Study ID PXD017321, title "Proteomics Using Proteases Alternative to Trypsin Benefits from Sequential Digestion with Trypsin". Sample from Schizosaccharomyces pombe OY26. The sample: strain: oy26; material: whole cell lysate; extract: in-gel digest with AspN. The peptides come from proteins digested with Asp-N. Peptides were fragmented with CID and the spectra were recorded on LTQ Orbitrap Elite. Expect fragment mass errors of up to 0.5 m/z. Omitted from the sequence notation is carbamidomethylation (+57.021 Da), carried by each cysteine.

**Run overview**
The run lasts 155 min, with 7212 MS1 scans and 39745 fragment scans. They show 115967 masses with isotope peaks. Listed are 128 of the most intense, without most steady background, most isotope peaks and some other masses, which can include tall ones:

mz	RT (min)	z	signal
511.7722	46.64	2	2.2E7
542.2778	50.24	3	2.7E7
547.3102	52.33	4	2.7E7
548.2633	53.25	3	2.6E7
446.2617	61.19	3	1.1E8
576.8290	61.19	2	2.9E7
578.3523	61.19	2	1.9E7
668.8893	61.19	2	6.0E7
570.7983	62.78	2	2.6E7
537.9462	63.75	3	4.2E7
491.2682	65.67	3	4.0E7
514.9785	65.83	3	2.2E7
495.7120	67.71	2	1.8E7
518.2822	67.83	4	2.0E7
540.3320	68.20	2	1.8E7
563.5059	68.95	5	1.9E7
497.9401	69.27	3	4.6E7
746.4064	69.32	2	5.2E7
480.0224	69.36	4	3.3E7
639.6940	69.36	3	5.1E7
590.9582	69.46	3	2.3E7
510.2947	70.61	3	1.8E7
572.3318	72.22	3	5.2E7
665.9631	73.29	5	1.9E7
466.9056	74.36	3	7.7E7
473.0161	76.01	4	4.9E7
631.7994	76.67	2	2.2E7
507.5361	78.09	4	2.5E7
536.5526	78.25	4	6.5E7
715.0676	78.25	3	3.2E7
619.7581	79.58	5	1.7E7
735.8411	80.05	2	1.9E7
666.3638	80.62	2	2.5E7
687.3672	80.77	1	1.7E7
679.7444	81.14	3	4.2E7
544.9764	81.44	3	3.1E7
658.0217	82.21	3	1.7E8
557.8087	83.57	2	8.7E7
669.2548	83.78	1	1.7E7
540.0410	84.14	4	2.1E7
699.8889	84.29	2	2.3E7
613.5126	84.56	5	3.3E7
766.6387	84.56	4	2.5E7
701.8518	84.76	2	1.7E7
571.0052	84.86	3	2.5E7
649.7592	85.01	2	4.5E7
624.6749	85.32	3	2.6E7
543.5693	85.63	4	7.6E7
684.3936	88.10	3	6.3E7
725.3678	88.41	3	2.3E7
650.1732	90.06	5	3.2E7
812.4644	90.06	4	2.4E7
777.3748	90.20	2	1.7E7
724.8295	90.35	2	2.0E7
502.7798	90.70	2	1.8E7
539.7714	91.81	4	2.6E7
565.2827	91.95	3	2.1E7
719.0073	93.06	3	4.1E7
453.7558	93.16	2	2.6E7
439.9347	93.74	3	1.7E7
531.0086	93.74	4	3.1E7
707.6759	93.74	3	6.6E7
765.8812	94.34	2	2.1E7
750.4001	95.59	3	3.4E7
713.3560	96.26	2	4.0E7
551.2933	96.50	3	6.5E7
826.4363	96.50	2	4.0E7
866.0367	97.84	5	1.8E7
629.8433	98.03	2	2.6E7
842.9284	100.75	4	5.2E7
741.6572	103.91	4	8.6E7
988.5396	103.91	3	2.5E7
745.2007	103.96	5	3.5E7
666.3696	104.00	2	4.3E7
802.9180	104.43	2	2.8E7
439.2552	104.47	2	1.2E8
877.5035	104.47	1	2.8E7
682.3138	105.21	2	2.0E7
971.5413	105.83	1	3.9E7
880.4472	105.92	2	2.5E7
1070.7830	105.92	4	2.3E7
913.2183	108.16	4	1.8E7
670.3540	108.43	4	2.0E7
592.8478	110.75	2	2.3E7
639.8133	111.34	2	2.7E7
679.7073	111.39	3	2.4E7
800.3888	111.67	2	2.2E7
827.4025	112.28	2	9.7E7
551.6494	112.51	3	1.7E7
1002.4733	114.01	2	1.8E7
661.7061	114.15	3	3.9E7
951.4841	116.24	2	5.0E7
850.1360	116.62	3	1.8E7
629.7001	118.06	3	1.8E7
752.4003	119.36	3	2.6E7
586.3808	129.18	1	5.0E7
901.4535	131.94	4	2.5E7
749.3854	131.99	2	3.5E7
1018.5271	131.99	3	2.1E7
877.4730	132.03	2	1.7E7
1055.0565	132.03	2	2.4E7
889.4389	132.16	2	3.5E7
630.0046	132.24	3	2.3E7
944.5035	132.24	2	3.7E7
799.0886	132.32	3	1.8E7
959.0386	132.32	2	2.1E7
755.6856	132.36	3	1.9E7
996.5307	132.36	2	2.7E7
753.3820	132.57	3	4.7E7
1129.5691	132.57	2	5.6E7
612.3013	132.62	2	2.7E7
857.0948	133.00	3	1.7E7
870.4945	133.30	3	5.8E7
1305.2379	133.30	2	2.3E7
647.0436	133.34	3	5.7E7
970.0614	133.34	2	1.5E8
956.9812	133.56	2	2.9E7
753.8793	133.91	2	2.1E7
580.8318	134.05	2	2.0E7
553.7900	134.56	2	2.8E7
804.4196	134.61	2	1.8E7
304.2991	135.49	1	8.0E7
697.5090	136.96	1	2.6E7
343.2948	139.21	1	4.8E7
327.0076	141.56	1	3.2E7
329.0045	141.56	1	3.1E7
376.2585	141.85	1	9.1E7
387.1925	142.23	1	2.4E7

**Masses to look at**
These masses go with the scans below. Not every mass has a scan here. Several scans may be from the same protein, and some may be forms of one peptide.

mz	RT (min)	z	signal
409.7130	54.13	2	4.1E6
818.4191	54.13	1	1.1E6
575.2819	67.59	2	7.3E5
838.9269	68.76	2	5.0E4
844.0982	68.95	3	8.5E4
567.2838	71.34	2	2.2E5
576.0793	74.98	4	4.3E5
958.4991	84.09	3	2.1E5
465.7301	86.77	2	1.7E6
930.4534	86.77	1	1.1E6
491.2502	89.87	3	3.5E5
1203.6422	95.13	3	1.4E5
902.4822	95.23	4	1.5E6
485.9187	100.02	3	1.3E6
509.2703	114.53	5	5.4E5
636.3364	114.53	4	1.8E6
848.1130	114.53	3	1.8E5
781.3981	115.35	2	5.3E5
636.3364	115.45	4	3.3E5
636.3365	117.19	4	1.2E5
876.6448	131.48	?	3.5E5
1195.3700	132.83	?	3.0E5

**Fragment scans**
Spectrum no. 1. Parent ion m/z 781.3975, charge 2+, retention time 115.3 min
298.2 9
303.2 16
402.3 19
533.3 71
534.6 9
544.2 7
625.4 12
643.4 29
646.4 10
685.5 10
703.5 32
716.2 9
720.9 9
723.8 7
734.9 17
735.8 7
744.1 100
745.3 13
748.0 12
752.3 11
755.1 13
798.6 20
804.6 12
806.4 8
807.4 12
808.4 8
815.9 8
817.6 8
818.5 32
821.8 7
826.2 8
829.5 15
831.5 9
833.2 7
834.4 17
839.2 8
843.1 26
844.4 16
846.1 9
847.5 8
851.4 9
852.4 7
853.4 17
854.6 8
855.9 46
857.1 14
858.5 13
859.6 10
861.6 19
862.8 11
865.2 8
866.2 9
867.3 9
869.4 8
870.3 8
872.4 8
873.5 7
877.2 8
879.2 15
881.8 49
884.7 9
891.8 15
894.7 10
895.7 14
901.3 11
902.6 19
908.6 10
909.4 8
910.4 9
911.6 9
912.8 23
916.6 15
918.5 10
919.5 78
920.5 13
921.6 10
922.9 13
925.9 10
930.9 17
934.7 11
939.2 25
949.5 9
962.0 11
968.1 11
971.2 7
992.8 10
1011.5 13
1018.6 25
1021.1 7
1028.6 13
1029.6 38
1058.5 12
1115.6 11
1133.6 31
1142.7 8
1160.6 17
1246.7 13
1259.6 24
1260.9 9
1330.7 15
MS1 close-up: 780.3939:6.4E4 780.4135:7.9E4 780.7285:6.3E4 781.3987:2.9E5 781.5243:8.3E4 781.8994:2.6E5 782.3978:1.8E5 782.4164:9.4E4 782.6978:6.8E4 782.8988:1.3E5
Assignments: 298.2 [b3-H2O+]; 303.2 [y3+]; 402.3 [y4+]; 533.3 [y5+]; 544.2 [b5+]; 625.4 [b6-H2O+]; 643.4 [b6+]; 646.4 [y6+]; 703.5 [y7+]; 723.8 [y14++]; 744.1 [b14++]; 818.5 [y8+]; 919.5 [y9+]; 920.5 [y9+ isotope]; 1011.5 [b10-H2O+]; 1018.6 [y10+]; 1029.6 [b10+]; 1115.6 [y11-H2O+]; 1133.6 [y11+]; 1142.7 [b11-H2O+]; 1160.6 [b11+]; 1246.7 [y12+]; 1259.6 [b12+]; 1330.7 [b13+]
Likeliest peptide: DSILDVTDGIMVARG 99%

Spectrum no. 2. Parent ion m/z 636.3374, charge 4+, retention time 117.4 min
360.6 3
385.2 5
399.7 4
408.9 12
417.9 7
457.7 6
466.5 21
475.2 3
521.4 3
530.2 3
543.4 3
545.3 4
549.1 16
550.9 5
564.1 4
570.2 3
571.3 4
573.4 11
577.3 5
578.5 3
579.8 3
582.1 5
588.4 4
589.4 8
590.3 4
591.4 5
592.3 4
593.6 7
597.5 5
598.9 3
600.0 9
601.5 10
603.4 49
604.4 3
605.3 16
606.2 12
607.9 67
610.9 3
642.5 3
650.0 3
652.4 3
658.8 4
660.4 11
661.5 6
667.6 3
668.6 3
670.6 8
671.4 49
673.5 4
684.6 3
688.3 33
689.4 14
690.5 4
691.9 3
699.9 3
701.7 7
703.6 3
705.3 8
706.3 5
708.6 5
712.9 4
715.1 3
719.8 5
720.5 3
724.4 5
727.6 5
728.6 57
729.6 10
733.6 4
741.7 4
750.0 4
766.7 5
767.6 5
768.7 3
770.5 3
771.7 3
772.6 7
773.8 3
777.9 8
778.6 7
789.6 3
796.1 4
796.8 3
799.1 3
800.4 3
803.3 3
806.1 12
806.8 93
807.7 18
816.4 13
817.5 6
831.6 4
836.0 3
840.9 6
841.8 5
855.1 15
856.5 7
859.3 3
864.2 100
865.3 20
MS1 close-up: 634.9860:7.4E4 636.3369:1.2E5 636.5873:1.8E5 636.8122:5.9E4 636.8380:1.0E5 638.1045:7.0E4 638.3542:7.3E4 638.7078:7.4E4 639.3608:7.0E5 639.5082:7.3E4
Assignments: 385.2 [b3+]; 408.9 [b7++]; 466.5 [b8++]; 549.1 [y9++]; 589.4 [b5+]; 605.3 [y10++]; 660.4 [a6+]; 688.3 [b6+]; 689.4 [b6+ isotope]; 728.6 [y12++]; 777.9 [y13++]; 806.8 [y14++]; 816.4 [b7+]; 817.5 [b7+ isotope]; 855.1 [y15-H2O++]; 864.2 [y15++]
Likeliest peptide: DLRFGVKN[Deamidated]GVDMIFASFIRRAE 75%; another sequence or form 25%

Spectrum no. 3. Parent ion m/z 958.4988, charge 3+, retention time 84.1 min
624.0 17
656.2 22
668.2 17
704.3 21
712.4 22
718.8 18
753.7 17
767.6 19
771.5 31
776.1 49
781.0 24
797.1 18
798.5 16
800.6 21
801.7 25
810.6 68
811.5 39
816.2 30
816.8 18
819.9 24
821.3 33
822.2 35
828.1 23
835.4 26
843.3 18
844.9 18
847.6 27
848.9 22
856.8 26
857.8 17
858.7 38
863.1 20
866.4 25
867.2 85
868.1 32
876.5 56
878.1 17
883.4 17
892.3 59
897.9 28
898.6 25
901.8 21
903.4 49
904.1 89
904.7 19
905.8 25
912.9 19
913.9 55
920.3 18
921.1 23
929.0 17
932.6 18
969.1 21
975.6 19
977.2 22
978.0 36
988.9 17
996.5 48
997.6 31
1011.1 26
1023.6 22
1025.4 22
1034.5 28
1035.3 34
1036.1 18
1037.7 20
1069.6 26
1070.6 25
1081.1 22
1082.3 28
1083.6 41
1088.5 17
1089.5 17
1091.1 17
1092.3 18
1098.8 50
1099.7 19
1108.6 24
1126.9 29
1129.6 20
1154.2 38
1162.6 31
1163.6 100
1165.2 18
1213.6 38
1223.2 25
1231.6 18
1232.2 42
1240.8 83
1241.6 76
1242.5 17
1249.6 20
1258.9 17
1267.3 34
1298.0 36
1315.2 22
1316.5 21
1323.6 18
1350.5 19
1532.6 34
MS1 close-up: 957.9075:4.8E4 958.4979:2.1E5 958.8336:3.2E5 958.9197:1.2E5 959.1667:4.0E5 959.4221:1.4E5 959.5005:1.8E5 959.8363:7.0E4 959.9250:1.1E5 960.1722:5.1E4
Assignments: 712.4 [b13++]; 856.8 [b15++]; 920.3 [y8+]; 978.0 [b17++]; 1034.5 [b18++]; 1069.6 [b10+]; 1098.8 [b19++]; 1162.6 [y10+]; 1240.8 [b22++]; 1298.0 [b23++]
Likeliest peptide: EVLGEEGKNIKIICKIENQQGVNNF 99%

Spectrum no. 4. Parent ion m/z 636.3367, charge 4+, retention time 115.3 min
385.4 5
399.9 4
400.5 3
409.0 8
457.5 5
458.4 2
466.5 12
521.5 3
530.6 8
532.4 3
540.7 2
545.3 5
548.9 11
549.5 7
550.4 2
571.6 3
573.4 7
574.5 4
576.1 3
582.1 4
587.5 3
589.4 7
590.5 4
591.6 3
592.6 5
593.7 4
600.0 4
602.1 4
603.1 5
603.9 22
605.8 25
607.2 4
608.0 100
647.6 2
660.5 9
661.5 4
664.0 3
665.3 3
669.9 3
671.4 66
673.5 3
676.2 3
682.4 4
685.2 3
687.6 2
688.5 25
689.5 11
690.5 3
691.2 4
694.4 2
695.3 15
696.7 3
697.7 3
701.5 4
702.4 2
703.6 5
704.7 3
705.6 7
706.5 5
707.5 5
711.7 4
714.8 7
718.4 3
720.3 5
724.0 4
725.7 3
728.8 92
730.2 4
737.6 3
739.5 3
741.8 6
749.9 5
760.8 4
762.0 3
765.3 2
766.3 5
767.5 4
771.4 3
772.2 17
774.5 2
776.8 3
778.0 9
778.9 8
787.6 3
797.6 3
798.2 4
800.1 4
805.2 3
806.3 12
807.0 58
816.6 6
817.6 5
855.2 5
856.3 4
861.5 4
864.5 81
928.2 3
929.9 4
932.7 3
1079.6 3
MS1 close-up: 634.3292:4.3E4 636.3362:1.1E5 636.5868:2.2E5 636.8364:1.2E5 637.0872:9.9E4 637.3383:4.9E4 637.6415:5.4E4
Assignments: 466.5 [b8++]; 532.4 [b4+]; 548.9 [y9++]; 589.4 [b5+]; 660.5 [a6+]; 688.5 [b6+]; 689.5 [b6+ isotope]; 728.8 [y12++]; 772.2 [y20+++]; 778.0 [y13++]; 806.3 [y14++]; 816.6 [b7+]
Likeliest peptide: DLRFGVKN[Deamidated]GVDMIFASFIRRAE 45%; another sequence or form 55%

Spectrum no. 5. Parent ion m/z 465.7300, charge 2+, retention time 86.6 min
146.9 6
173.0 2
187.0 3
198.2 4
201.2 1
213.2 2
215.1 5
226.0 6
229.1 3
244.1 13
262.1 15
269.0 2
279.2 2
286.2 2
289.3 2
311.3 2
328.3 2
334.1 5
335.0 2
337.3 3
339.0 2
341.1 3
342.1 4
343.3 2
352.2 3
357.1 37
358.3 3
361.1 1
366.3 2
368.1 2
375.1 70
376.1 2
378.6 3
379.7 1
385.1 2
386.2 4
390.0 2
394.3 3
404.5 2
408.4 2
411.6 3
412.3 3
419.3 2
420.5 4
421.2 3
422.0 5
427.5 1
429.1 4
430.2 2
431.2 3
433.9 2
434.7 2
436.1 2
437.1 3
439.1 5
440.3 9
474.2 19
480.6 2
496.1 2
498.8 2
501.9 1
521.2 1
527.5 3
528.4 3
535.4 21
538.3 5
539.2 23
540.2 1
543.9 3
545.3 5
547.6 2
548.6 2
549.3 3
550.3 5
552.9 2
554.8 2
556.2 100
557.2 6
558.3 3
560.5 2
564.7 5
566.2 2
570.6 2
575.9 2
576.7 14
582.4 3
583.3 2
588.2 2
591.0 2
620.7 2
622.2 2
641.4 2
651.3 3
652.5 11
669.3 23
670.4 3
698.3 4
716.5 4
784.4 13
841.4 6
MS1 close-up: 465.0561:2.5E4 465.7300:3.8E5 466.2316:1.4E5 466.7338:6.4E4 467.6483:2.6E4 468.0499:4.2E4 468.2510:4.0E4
Assignments: 146.9 [y2+]; 215.1 [b2+]; 244.1 [a3+ or y3-H2O+]; 262.1 [y3+]; 357.1 [y4-H2O+]; 358.3 [y4-H2O+ isotope]; 375.1 [y4+]; 376.1 [y4+ isotope]; 386.2 [b4+]; 439.1 [b5-H2O+]; 440.3 [b5-NH3+]; 474.2 [y5+]; 538.3 [b6-H2O+]; 539.2 [b6-NH3+]; 540.2 [b6-NH3+ isotope]; 545.3 [y6+]; 556.2 [b6+]; 557.2 [b6+ isotope]; 651.3 [b7-H2O+]; 669.3 [b7+]; 670.4 [b7+ isotope]; 698.3 [y8-H2O+]; 784.4 [b8+]; 841.4 [b9+]
Likeliest peptide: DVGNAVLDGA 99%

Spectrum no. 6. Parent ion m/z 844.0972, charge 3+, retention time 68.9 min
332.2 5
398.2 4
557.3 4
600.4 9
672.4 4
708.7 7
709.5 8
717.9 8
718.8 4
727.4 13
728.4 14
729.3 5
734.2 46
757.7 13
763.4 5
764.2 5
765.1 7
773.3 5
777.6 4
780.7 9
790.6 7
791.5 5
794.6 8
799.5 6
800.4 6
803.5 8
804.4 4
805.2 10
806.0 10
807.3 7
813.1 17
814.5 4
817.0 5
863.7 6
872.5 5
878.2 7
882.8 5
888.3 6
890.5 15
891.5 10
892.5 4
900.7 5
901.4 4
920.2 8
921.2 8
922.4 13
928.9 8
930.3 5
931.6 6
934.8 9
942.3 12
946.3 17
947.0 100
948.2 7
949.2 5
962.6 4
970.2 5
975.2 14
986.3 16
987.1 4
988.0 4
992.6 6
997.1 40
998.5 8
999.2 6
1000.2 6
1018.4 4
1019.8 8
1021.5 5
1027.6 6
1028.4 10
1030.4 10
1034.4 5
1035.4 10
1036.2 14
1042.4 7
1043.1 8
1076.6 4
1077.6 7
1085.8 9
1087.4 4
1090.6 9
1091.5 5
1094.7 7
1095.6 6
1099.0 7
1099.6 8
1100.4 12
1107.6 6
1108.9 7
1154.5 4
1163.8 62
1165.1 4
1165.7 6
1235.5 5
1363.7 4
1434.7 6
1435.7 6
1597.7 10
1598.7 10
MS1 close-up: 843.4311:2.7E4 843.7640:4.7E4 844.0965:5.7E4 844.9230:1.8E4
Assignments: 332.2 [y3+]; 557.3 [b5+]; 672.4 [y6+]; 717.9 [b13++]; 727.4 [b7+]; 734.2 [y19+++]; 803.5 [y7+]; 804.4 [y7+ isotope]; 805.2 [y21+++]; 872.5 [b8-H2O+]; 890.5 [b8+]; 891.5 [b8+ isotope]; 920.2 [b16-H2O++]; 931.6 [y8+]; 986.3 [b17++ or y17++]; 1077.6 [y9-NH3+]; 1094.7 [y9+]; 1095.6 [y9+ isotope]; 1100.4 [y19++]; 1107.6 [b10+]; 1165.7 [y10+]; 1235.5 [b11+]; 1363.7 [b12+]; 1434.7 [b13+]; 1435.7 [b13+ isotope]; 1597.7 [b14+]; 1598.7 [b14+ isotope]
Likeliest peptide: DVDARVAYGCQQAYKMNILKKG as its M+2 isotope 99%

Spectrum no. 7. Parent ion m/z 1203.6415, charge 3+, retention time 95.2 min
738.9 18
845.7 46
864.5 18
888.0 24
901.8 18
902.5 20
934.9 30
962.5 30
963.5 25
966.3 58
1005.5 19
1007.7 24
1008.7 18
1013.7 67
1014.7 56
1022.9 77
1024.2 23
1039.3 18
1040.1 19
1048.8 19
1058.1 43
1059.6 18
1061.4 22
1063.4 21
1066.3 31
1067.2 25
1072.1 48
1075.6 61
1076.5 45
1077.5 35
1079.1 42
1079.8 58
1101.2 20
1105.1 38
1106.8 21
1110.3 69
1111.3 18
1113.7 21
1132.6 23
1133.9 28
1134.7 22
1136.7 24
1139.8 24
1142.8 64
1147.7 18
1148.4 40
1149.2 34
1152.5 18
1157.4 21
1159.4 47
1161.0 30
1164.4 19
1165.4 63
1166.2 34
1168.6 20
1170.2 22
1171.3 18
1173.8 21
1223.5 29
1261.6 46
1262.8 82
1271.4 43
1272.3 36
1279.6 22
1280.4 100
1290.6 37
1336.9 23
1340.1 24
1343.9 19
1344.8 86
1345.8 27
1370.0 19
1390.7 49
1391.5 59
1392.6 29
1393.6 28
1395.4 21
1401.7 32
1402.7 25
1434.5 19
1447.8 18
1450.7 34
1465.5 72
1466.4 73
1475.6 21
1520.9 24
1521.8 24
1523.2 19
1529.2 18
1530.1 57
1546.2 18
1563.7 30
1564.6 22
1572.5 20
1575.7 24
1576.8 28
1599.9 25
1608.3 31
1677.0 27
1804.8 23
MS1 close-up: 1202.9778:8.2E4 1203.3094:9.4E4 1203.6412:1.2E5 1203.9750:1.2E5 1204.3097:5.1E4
Assignments: 845.7 [b15++]; 902.5 [y8-H2O+ or b16++]; 962.5 [b8+]; 966.3 [b17++]; 1022.9 [b18++]; 1075.6 [b9+]; 1076.5 [b9+ isotope]; 1079.1 [b19++]; 1132.6 [b10+]; 1159.4 [b20++]; 1173.8 [y20++]; 1223.5 [b21++]; 1261.6 [b11+]; 1279.6 [b22++]; 1290.6 [y11+]; 1390.7 [b12+]; 1401.7 [b24++]; 1447.8 [b13+]; 1450.7 [y12+]; 1465.5 [b25++]; 1529.2 [b26++]; 1563.7 [y13+]; 1564.6 [y13+ isotope]; 1575.7 [b14+]; 1576.8 [b14+ isotope]; 1677.0 [y14+]; 1804.8 [y15+]
Likeliest peptide: DVIHIREVLGEEGKNIKIICKIENQQGVNNF as its M+2 isotope 95%; DVIHIREVLGEEGKN[Deamidated]IKIICKIENQQGVNNF as its M+1 isotope 5%
A deamidated peptide is hard to tell from a heavier isotope of the unmodified one.

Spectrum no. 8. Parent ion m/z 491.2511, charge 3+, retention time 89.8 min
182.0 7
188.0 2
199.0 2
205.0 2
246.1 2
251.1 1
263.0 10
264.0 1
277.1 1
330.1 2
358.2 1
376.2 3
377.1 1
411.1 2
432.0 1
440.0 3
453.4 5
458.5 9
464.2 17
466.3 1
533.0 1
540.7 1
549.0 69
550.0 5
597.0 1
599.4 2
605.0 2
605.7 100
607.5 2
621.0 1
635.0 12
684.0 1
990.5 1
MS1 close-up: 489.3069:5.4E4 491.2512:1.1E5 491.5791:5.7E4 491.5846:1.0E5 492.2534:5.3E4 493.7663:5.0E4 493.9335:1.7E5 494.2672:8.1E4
Assignments: 246.1 [b2-NH3+]; 263.0 [b2+]; 376.2 [b3+]; 440.0 [y7++]; 549.0 [y9++]; 605.7 [y10++]
Likeliest peptide: DM[Oxidation]IFASFIRRAE 90%

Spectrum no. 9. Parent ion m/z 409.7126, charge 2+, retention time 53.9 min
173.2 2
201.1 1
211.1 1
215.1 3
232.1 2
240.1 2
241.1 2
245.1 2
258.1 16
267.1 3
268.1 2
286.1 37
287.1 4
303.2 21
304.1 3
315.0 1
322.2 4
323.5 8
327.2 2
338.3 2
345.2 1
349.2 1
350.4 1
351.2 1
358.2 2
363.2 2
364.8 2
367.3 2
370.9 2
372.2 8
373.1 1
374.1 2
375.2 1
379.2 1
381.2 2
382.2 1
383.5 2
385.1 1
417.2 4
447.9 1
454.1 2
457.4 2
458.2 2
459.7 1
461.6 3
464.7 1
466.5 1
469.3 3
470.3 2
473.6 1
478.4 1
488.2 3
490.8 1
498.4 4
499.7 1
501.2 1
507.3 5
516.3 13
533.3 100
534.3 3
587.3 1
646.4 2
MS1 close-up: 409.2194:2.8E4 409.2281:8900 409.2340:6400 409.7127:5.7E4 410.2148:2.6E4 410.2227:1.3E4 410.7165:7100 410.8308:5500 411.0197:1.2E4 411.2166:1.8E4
Against scan 1, the neutral mass is about 743.37 Da lighter. The peaks in common include that scan's y3+ and y5+. Shifted by that mass, divided by the ion's charge: scan 1's b10+ to 286.1 (b3+ here), b11+ to 417.2 (b4+ here), b12+ to 516.3 (b5+ here), b14++ to 372.2 (b7++ here).
Assignments: 215.1 [y2-NH3+]; 232.1 [y2+]; 258.1 [a3+]; 267.1 [y5++]; 286.1 [b3+]; 303.2 [y3+]; 323.5 [y6++]; 372.2 [b7++]; 417.2 [b4+]; 498.4 [b5-H2O+]; 516.3 [b5+]; 533.3 [y5+]; 534.3 [y5+ isotope]
Likeliest peptide: DGIMVARG 99%

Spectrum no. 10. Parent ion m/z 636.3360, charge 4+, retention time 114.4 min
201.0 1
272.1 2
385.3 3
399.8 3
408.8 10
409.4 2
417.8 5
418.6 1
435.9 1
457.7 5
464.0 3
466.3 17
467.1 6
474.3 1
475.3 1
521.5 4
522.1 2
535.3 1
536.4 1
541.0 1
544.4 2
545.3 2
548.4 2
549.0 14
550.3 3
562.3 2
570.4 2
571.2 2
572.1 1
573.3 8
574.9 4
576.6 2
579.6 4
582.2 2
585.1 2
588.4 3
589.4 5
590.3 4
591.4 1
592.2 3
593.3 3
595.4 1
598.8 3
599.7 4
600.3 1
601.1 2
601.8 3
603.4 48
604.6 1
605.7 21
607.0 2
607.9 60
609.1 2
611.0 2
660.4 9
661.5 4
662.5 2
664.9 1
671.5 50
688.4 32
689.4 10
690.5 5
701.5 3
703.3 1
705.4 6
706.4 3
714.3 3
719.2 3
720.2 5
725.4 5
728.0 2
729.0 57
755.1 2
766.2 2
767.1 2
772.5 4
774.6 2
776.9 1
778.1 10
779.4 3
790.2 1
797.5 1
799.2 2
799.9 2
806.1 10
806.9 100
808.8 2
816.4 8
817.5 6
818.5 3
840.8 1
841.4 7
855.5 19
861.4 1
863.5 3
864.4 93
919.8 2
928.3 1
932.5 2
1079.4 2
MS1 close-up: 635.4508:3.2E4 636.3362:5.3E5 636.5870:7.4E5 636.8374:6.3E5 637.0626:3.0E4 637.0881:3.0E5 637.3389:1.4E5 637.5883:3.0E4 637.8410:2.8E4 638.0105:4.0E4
Assignments: 385.3 [b3+]; 408.8 [b7++]; 466.3 [b8++]; 549.0 [y9++]; 589.4 [b5+]; 601.8 [b11++]; 605.7 [y10++]; 660.4 [a6+]; 688.4 [b6+]; 689.4 [b6+ isotope]; 778.1 [y13++]; 806.9 [y14++]; 816.4 [b7+]; 864.4 [y15++]
Likeliest peptide: DLRFGVKN[Deamidated]GVDMIFASFIRRAE 85%; another sequence or form 15%

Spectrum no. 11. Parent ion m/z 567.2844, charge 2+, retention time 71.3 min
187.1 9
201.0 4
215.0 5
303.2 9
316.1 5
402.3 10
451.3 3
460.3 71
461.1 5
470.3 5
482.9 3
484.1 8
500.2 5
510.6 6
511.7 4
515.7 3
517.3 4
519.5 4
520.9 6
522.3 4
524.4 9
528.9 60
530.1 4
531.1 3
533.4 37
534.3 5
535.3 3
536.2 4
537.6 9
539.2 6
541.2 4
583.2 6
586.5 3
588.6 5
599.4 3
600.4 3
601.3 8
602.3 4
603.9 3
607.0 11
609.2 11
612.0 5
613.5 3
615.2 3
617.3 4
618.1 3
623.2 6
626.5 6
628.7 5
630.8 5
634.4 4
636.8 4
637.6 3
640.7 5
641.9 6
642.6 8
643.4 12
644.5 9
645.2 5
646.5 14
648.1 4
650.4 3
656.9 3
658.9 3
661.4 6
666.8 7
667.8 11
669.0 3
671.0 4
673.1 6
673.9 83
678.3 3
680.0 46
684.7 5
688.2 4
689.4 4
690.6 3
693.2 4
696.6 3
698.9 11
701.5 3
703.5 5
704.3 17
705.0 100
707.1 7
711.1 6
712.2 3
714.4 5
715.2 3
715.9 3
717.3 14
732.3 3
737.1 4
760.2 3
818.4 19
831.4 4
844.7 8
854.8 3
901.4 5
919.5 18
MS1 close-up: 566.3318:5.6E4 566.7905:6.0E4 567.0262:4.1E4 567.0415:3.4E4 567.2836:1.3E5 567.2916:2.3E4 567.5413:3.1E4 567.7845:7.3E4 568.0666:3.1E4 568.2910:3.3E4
Compared with scan 9, the neutral mass is about 315.14 Da heavier. Shared peaks include that scan's y3+ and y5+. Shifted by that mass: scan 9's b3+ to 601.3 (b6+ here), b4+ to 732.3 (b7+ here), b5+ to 831.4 (b8+ here).
Assignments: 187.1 [a2+]; 303.2 [y3+]; 316.1 [b3+]; 402.3 [y4+]; 460.3 [y9++]; 470.3 [b5-H2O+]; 533.4 [y5+]; 534.3 [y5+ isotope]; 601.3 [b6+]; 602.3 [b6+ isotope]; 646.5 [y6+]; 703.5 [y7+]; 714.4 [b7-H2O+]; 715.2 [b7-H2O+ isotope]; 732.3 [b7+]; 818.4 [y8+]; 831.4 [b8+]; 919.5 [y9+]
Likeliest peptide: DVTDGIMVARG 99%

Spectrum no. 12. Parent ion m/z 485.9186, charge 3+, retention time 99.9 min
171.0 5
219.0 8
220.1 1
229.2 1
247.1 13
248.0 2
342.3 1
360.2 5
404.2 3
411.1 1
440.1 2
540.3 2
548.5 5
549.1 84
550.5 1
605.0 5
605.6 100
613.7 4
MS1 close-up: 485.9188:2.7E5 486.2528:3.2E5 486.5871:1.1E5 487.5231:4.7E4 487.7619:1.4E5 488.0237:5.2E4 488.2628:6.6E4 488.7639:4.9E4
Compared with scan 8, this peptide measures about 16.00 Da lighter. Recurring here: scan 8's y9++ and y10++. Shifted by that mass: that scan's b2+ to 247.1, b3+ to 360.2.
Assignments: 219.0 [y2+]; 247.1 [b2+]; 360.2 [b3+]; 404.2 [y10+++]; 549.1 [y9++]; 605.6 [y10++]
Likeliest peptide: DMIFASFIRRAE 90%

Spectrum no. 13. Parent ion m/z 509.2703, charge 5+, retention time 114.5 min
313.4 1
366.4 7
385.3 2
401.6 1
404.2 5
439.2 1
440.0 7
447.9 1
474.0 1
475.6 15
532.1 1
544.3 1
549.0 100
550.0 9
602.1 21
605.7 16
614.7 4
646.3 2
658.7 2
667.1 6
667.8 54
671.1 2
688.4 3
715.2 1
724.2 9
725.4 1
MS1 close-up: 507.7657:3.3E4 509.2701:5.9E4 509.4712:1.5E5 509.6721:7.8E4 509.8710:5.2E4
Same neutral mass as scan 10, in a different charge state and at about the same time. Recurring here: that scan's b6+, b11++, y9++ and y10++.
Assignments: 440.0 [y7++]; 475.6 [y8++]; 549.0 [y9++]; 602.1 [b11++]; 605.7 [y10++]; 667.8 [b12++]; 688.4 [b6+]; 724.2 [b13++]
Likeliest peptide: DLRFGVKN[Deamidated]GVDMIFASFIRRAE 80%; another sequence or form 20%

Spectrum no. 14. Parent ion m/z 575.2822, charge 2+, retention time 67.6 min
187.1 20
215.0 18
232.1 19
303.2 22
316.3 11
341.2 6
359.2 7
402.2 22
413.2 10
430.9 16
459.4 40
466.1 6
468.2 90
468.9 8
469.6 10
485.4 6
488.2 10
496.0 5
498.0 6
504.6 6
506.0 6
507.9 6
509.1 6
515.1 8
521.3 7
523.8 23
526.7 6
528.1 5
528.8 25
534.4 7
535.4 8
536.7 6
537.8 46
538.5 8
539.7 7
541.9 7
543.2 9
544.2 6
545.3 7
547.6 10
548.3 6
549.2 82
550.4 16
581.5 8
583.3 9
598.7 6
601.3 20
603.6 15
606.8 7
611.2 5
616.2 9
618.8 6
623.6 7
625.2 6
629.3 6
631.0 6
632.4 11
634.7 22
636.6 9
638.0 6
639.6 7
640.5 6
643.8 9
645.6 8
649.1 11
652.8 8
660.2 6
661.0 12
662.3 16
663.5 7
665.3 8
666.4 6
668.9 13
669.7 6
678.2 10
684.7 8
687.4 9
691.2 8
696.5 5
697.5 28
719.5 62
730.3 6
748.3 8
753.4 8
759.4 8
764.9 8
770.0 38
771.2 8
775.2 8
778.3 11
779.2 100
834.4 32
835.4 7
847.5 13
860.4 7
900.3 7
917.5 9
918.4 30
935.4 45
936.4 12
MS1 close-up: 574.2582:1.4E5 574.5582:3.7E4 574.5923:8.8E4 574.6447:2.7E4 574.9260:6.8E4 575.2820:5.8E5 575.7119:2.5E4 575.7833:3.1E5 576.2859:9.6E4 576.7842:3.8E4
Relative to scan 11, this peptide measures about 16.00 Da heavier. The peaks in common include scan 11's b6+, y3+ and y4+. Moved by the same mass: scan 11's b7+ to 748.3, b8+ to 847.5, y5+ to 549.2, y6+ to 662.3, y7+ to 719.5.
Assignments: 187.1 [a2+]; 215.0 [b2+]; 232.1 [y2+]; 303.2 [y3+]; 402.2 [y4+]; 413.2 [b4-H2O+]; 459.4 [y9-H2O++]; 468.2 [y9++]; 488.2 [b5+]; 537.8 [b10++]; 549.2 [y5+]; 550.4 [y5+ isotope]; 583.3 [b6-H2O+]; 601.3 [b6+]; 662.3 [y6+]; 663.5 [y6+ isotope]; 719.5 [y7+]; 730.3 [b7-H2O+]; 748.3 [b7+]; 834.4 [y8+]; 835.4 [y8+ isotope]; 847.5 [b8+]; 900.3 [b9-H2O+]; 918.4 [b9+]; 935.4 [y9+]; 936.4 [y9+ isotope]
Likeliest peptide: DVTDGIM[Oxidation]VARG 99%

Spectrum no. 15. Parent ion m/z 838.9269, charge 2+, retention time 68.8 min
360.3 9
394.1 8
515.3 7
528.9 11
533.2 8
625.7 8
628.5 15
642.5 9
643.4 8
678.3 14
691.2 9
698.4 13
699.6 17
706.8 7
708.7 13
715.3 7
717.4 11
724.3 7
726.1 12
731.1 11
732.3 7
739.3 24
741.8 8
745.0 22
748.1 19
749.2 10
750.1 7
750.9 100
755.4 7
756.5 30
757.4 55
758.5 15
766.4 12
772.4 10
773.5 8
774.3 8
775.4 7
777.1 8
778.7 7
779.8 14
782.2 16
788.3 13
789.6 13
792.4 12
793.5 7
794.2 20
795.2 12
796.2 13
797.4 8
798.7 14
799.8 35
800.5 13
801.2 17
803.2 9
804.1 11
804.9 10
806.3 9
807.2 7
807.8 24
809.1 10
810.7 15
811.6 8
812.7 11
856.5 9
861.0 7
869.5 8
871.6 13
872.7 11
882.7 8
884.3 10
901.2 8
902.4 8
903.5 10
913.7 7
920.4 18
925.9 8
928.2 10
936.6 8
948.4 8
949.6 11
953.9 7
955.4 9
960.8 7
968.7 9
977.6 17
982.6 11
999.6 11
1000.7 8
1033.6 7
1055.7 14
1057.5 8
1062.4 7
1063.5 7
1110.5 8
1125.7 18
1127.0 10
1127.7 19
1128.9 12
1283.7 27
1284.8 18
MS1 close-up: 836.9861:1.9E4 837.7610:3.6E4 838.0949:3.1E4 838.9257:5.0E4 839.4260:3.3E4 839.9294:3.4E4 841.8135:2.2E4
Assignments: 394.1 [y3+]; 515.3 [b4+]; 533.2 [y5-NH3+]; 628.5 [b5+]; 678.3 [y6+]; 739.3 [b6-H2O+]; 757.4 [b6+]; 758.5 [b6+ isotope]; 806.3 [y7+]; 920.4 [y8+]; 999.6 [b8+]; 1000.7 [b8+ isotope]; 1110.5 [b9-NH3+]; 1283.7 [b11+]; 1284.8 [b11+ isotope]
Likeliest peptide: IICKIENQQGVNNF 99%

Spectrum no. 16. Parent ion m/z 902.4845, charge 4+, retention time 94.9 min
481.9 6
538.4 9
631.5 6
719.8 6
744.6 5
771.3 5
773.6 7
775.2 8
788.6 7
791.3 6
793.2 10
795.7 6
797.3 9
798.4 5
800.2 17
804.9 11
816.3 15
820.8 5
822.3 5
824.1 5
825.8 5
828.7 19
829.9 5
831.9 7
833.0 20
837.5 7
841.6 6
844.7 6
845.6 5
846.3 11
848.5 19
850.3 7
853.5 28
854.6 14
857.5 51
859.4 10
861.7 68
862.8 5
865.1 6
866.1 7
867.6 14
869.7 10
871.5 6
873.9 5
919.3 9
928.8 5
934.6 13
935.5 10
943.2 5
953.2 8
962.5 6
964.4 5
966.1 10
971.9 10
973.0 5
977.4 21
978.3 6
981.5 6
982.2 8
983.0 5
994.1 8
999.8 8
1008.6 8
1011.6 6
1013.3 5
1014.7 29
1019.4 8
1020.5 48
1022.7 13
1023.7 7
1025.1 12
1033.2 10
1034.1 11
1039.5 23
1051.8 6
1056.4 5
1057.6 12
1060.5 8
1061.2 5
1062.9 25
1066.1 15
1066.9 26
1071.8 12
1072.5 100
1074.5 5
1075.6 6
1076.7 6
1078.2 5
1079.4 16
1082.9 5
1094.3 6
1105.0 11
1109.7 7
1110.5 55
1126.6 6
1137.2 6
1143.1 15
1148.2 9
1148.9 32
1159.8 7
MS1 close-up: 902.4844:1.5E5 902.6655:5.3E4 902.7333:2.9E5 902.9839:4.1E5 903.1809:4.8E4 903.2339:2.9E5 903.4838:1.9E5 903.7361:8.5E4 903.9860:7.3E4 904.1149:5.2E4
Assignments: 538.4 [b9++]; 934.6 [b24+++ or a8+]; 962.5 [b8+]; 966.1 [b17++]; 977.4 [b25+++]; 1022.7 [b18++]; 1057.6 [b9-H2O+]; 1075.6 [b9+]; 1079.4 [b19++]; 1148.2 [b30+++]
Likeliest peptide: DVIHIREVLGEEGKNIKIICKIENQQGVNNF 90%

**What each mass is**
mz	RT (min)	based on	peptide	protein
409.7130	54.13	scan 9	DGIMVARG	pyk1
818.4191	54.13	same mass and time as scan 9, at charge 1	DGIMVARG	pyk1
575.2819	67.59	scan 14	DVTDGIM[Oxidation]VARG	pyk1
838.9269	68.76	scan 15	IICKIENQQGVNNF	pyk1
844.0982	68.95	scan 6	DVDARVAYGCQQAYKMNILKKG as its M+2 isotope	pyk1
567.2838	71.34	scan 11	DVTDGIMVARG	pyk1
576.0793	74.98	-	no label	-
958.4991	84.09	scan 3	EVLGEEGKNIKIICKIENQQGVNNF	pyk1
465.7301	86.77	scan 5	DVGNAVLDGA	pyk1
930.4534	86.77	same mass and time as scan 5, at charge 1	DVGNAVLDGA	pyk1
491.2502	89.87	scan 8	DM[Oxidation]IFASFIRRAE	pyk1
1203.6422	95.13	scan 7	DVIHIREVLGEEGKNIKIICKIENQQGVNNF as its M+2 isotope	pyk1
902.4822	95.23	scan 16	DVIHIREVLGEEGKNIKIICKIENQQGVNNF	pyk1
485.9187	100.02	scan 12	DMIFASFIRRAE	pyk1
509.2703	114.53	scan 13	DLRFGVKN[Deamidated]GVDMIFASFIRRAE (uncertain)	pyk1, if the peptide is right
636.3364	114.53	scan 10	DLRFGVKN[Deamidated]GVDMIFASFIRRAE	pyk1
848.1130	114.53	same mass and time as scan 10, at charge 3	DLRFGVKN[Deamidated]GVDMIFASFIRRAE	pyk1
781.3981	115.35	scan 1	DSILDVTDGIMVARG	pyk1
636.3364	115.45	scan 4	DLRFGVKN[Deamidated]GVDMIFASFIRRAE (only a guess)	pyk1, if the peptide is right
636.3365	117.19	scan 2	DLRFGVKN[Deamidated]GVDMIFASFIRRAE (uncertain)	pyk1, if the peptide is right
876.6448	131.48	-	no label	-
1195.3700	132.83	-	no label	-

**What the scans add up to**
- Scans 1, 3, 5, 6, 7, 8, 9, 10, 11, 12, 14, 15 and 16: 10 peptides of Pyruvate kinase (pyk1, Q10208). These scans cover residues 205-272, 324-333 and 463-484 of its 509 residues. Scans 2, 4 and 13 may belong here too.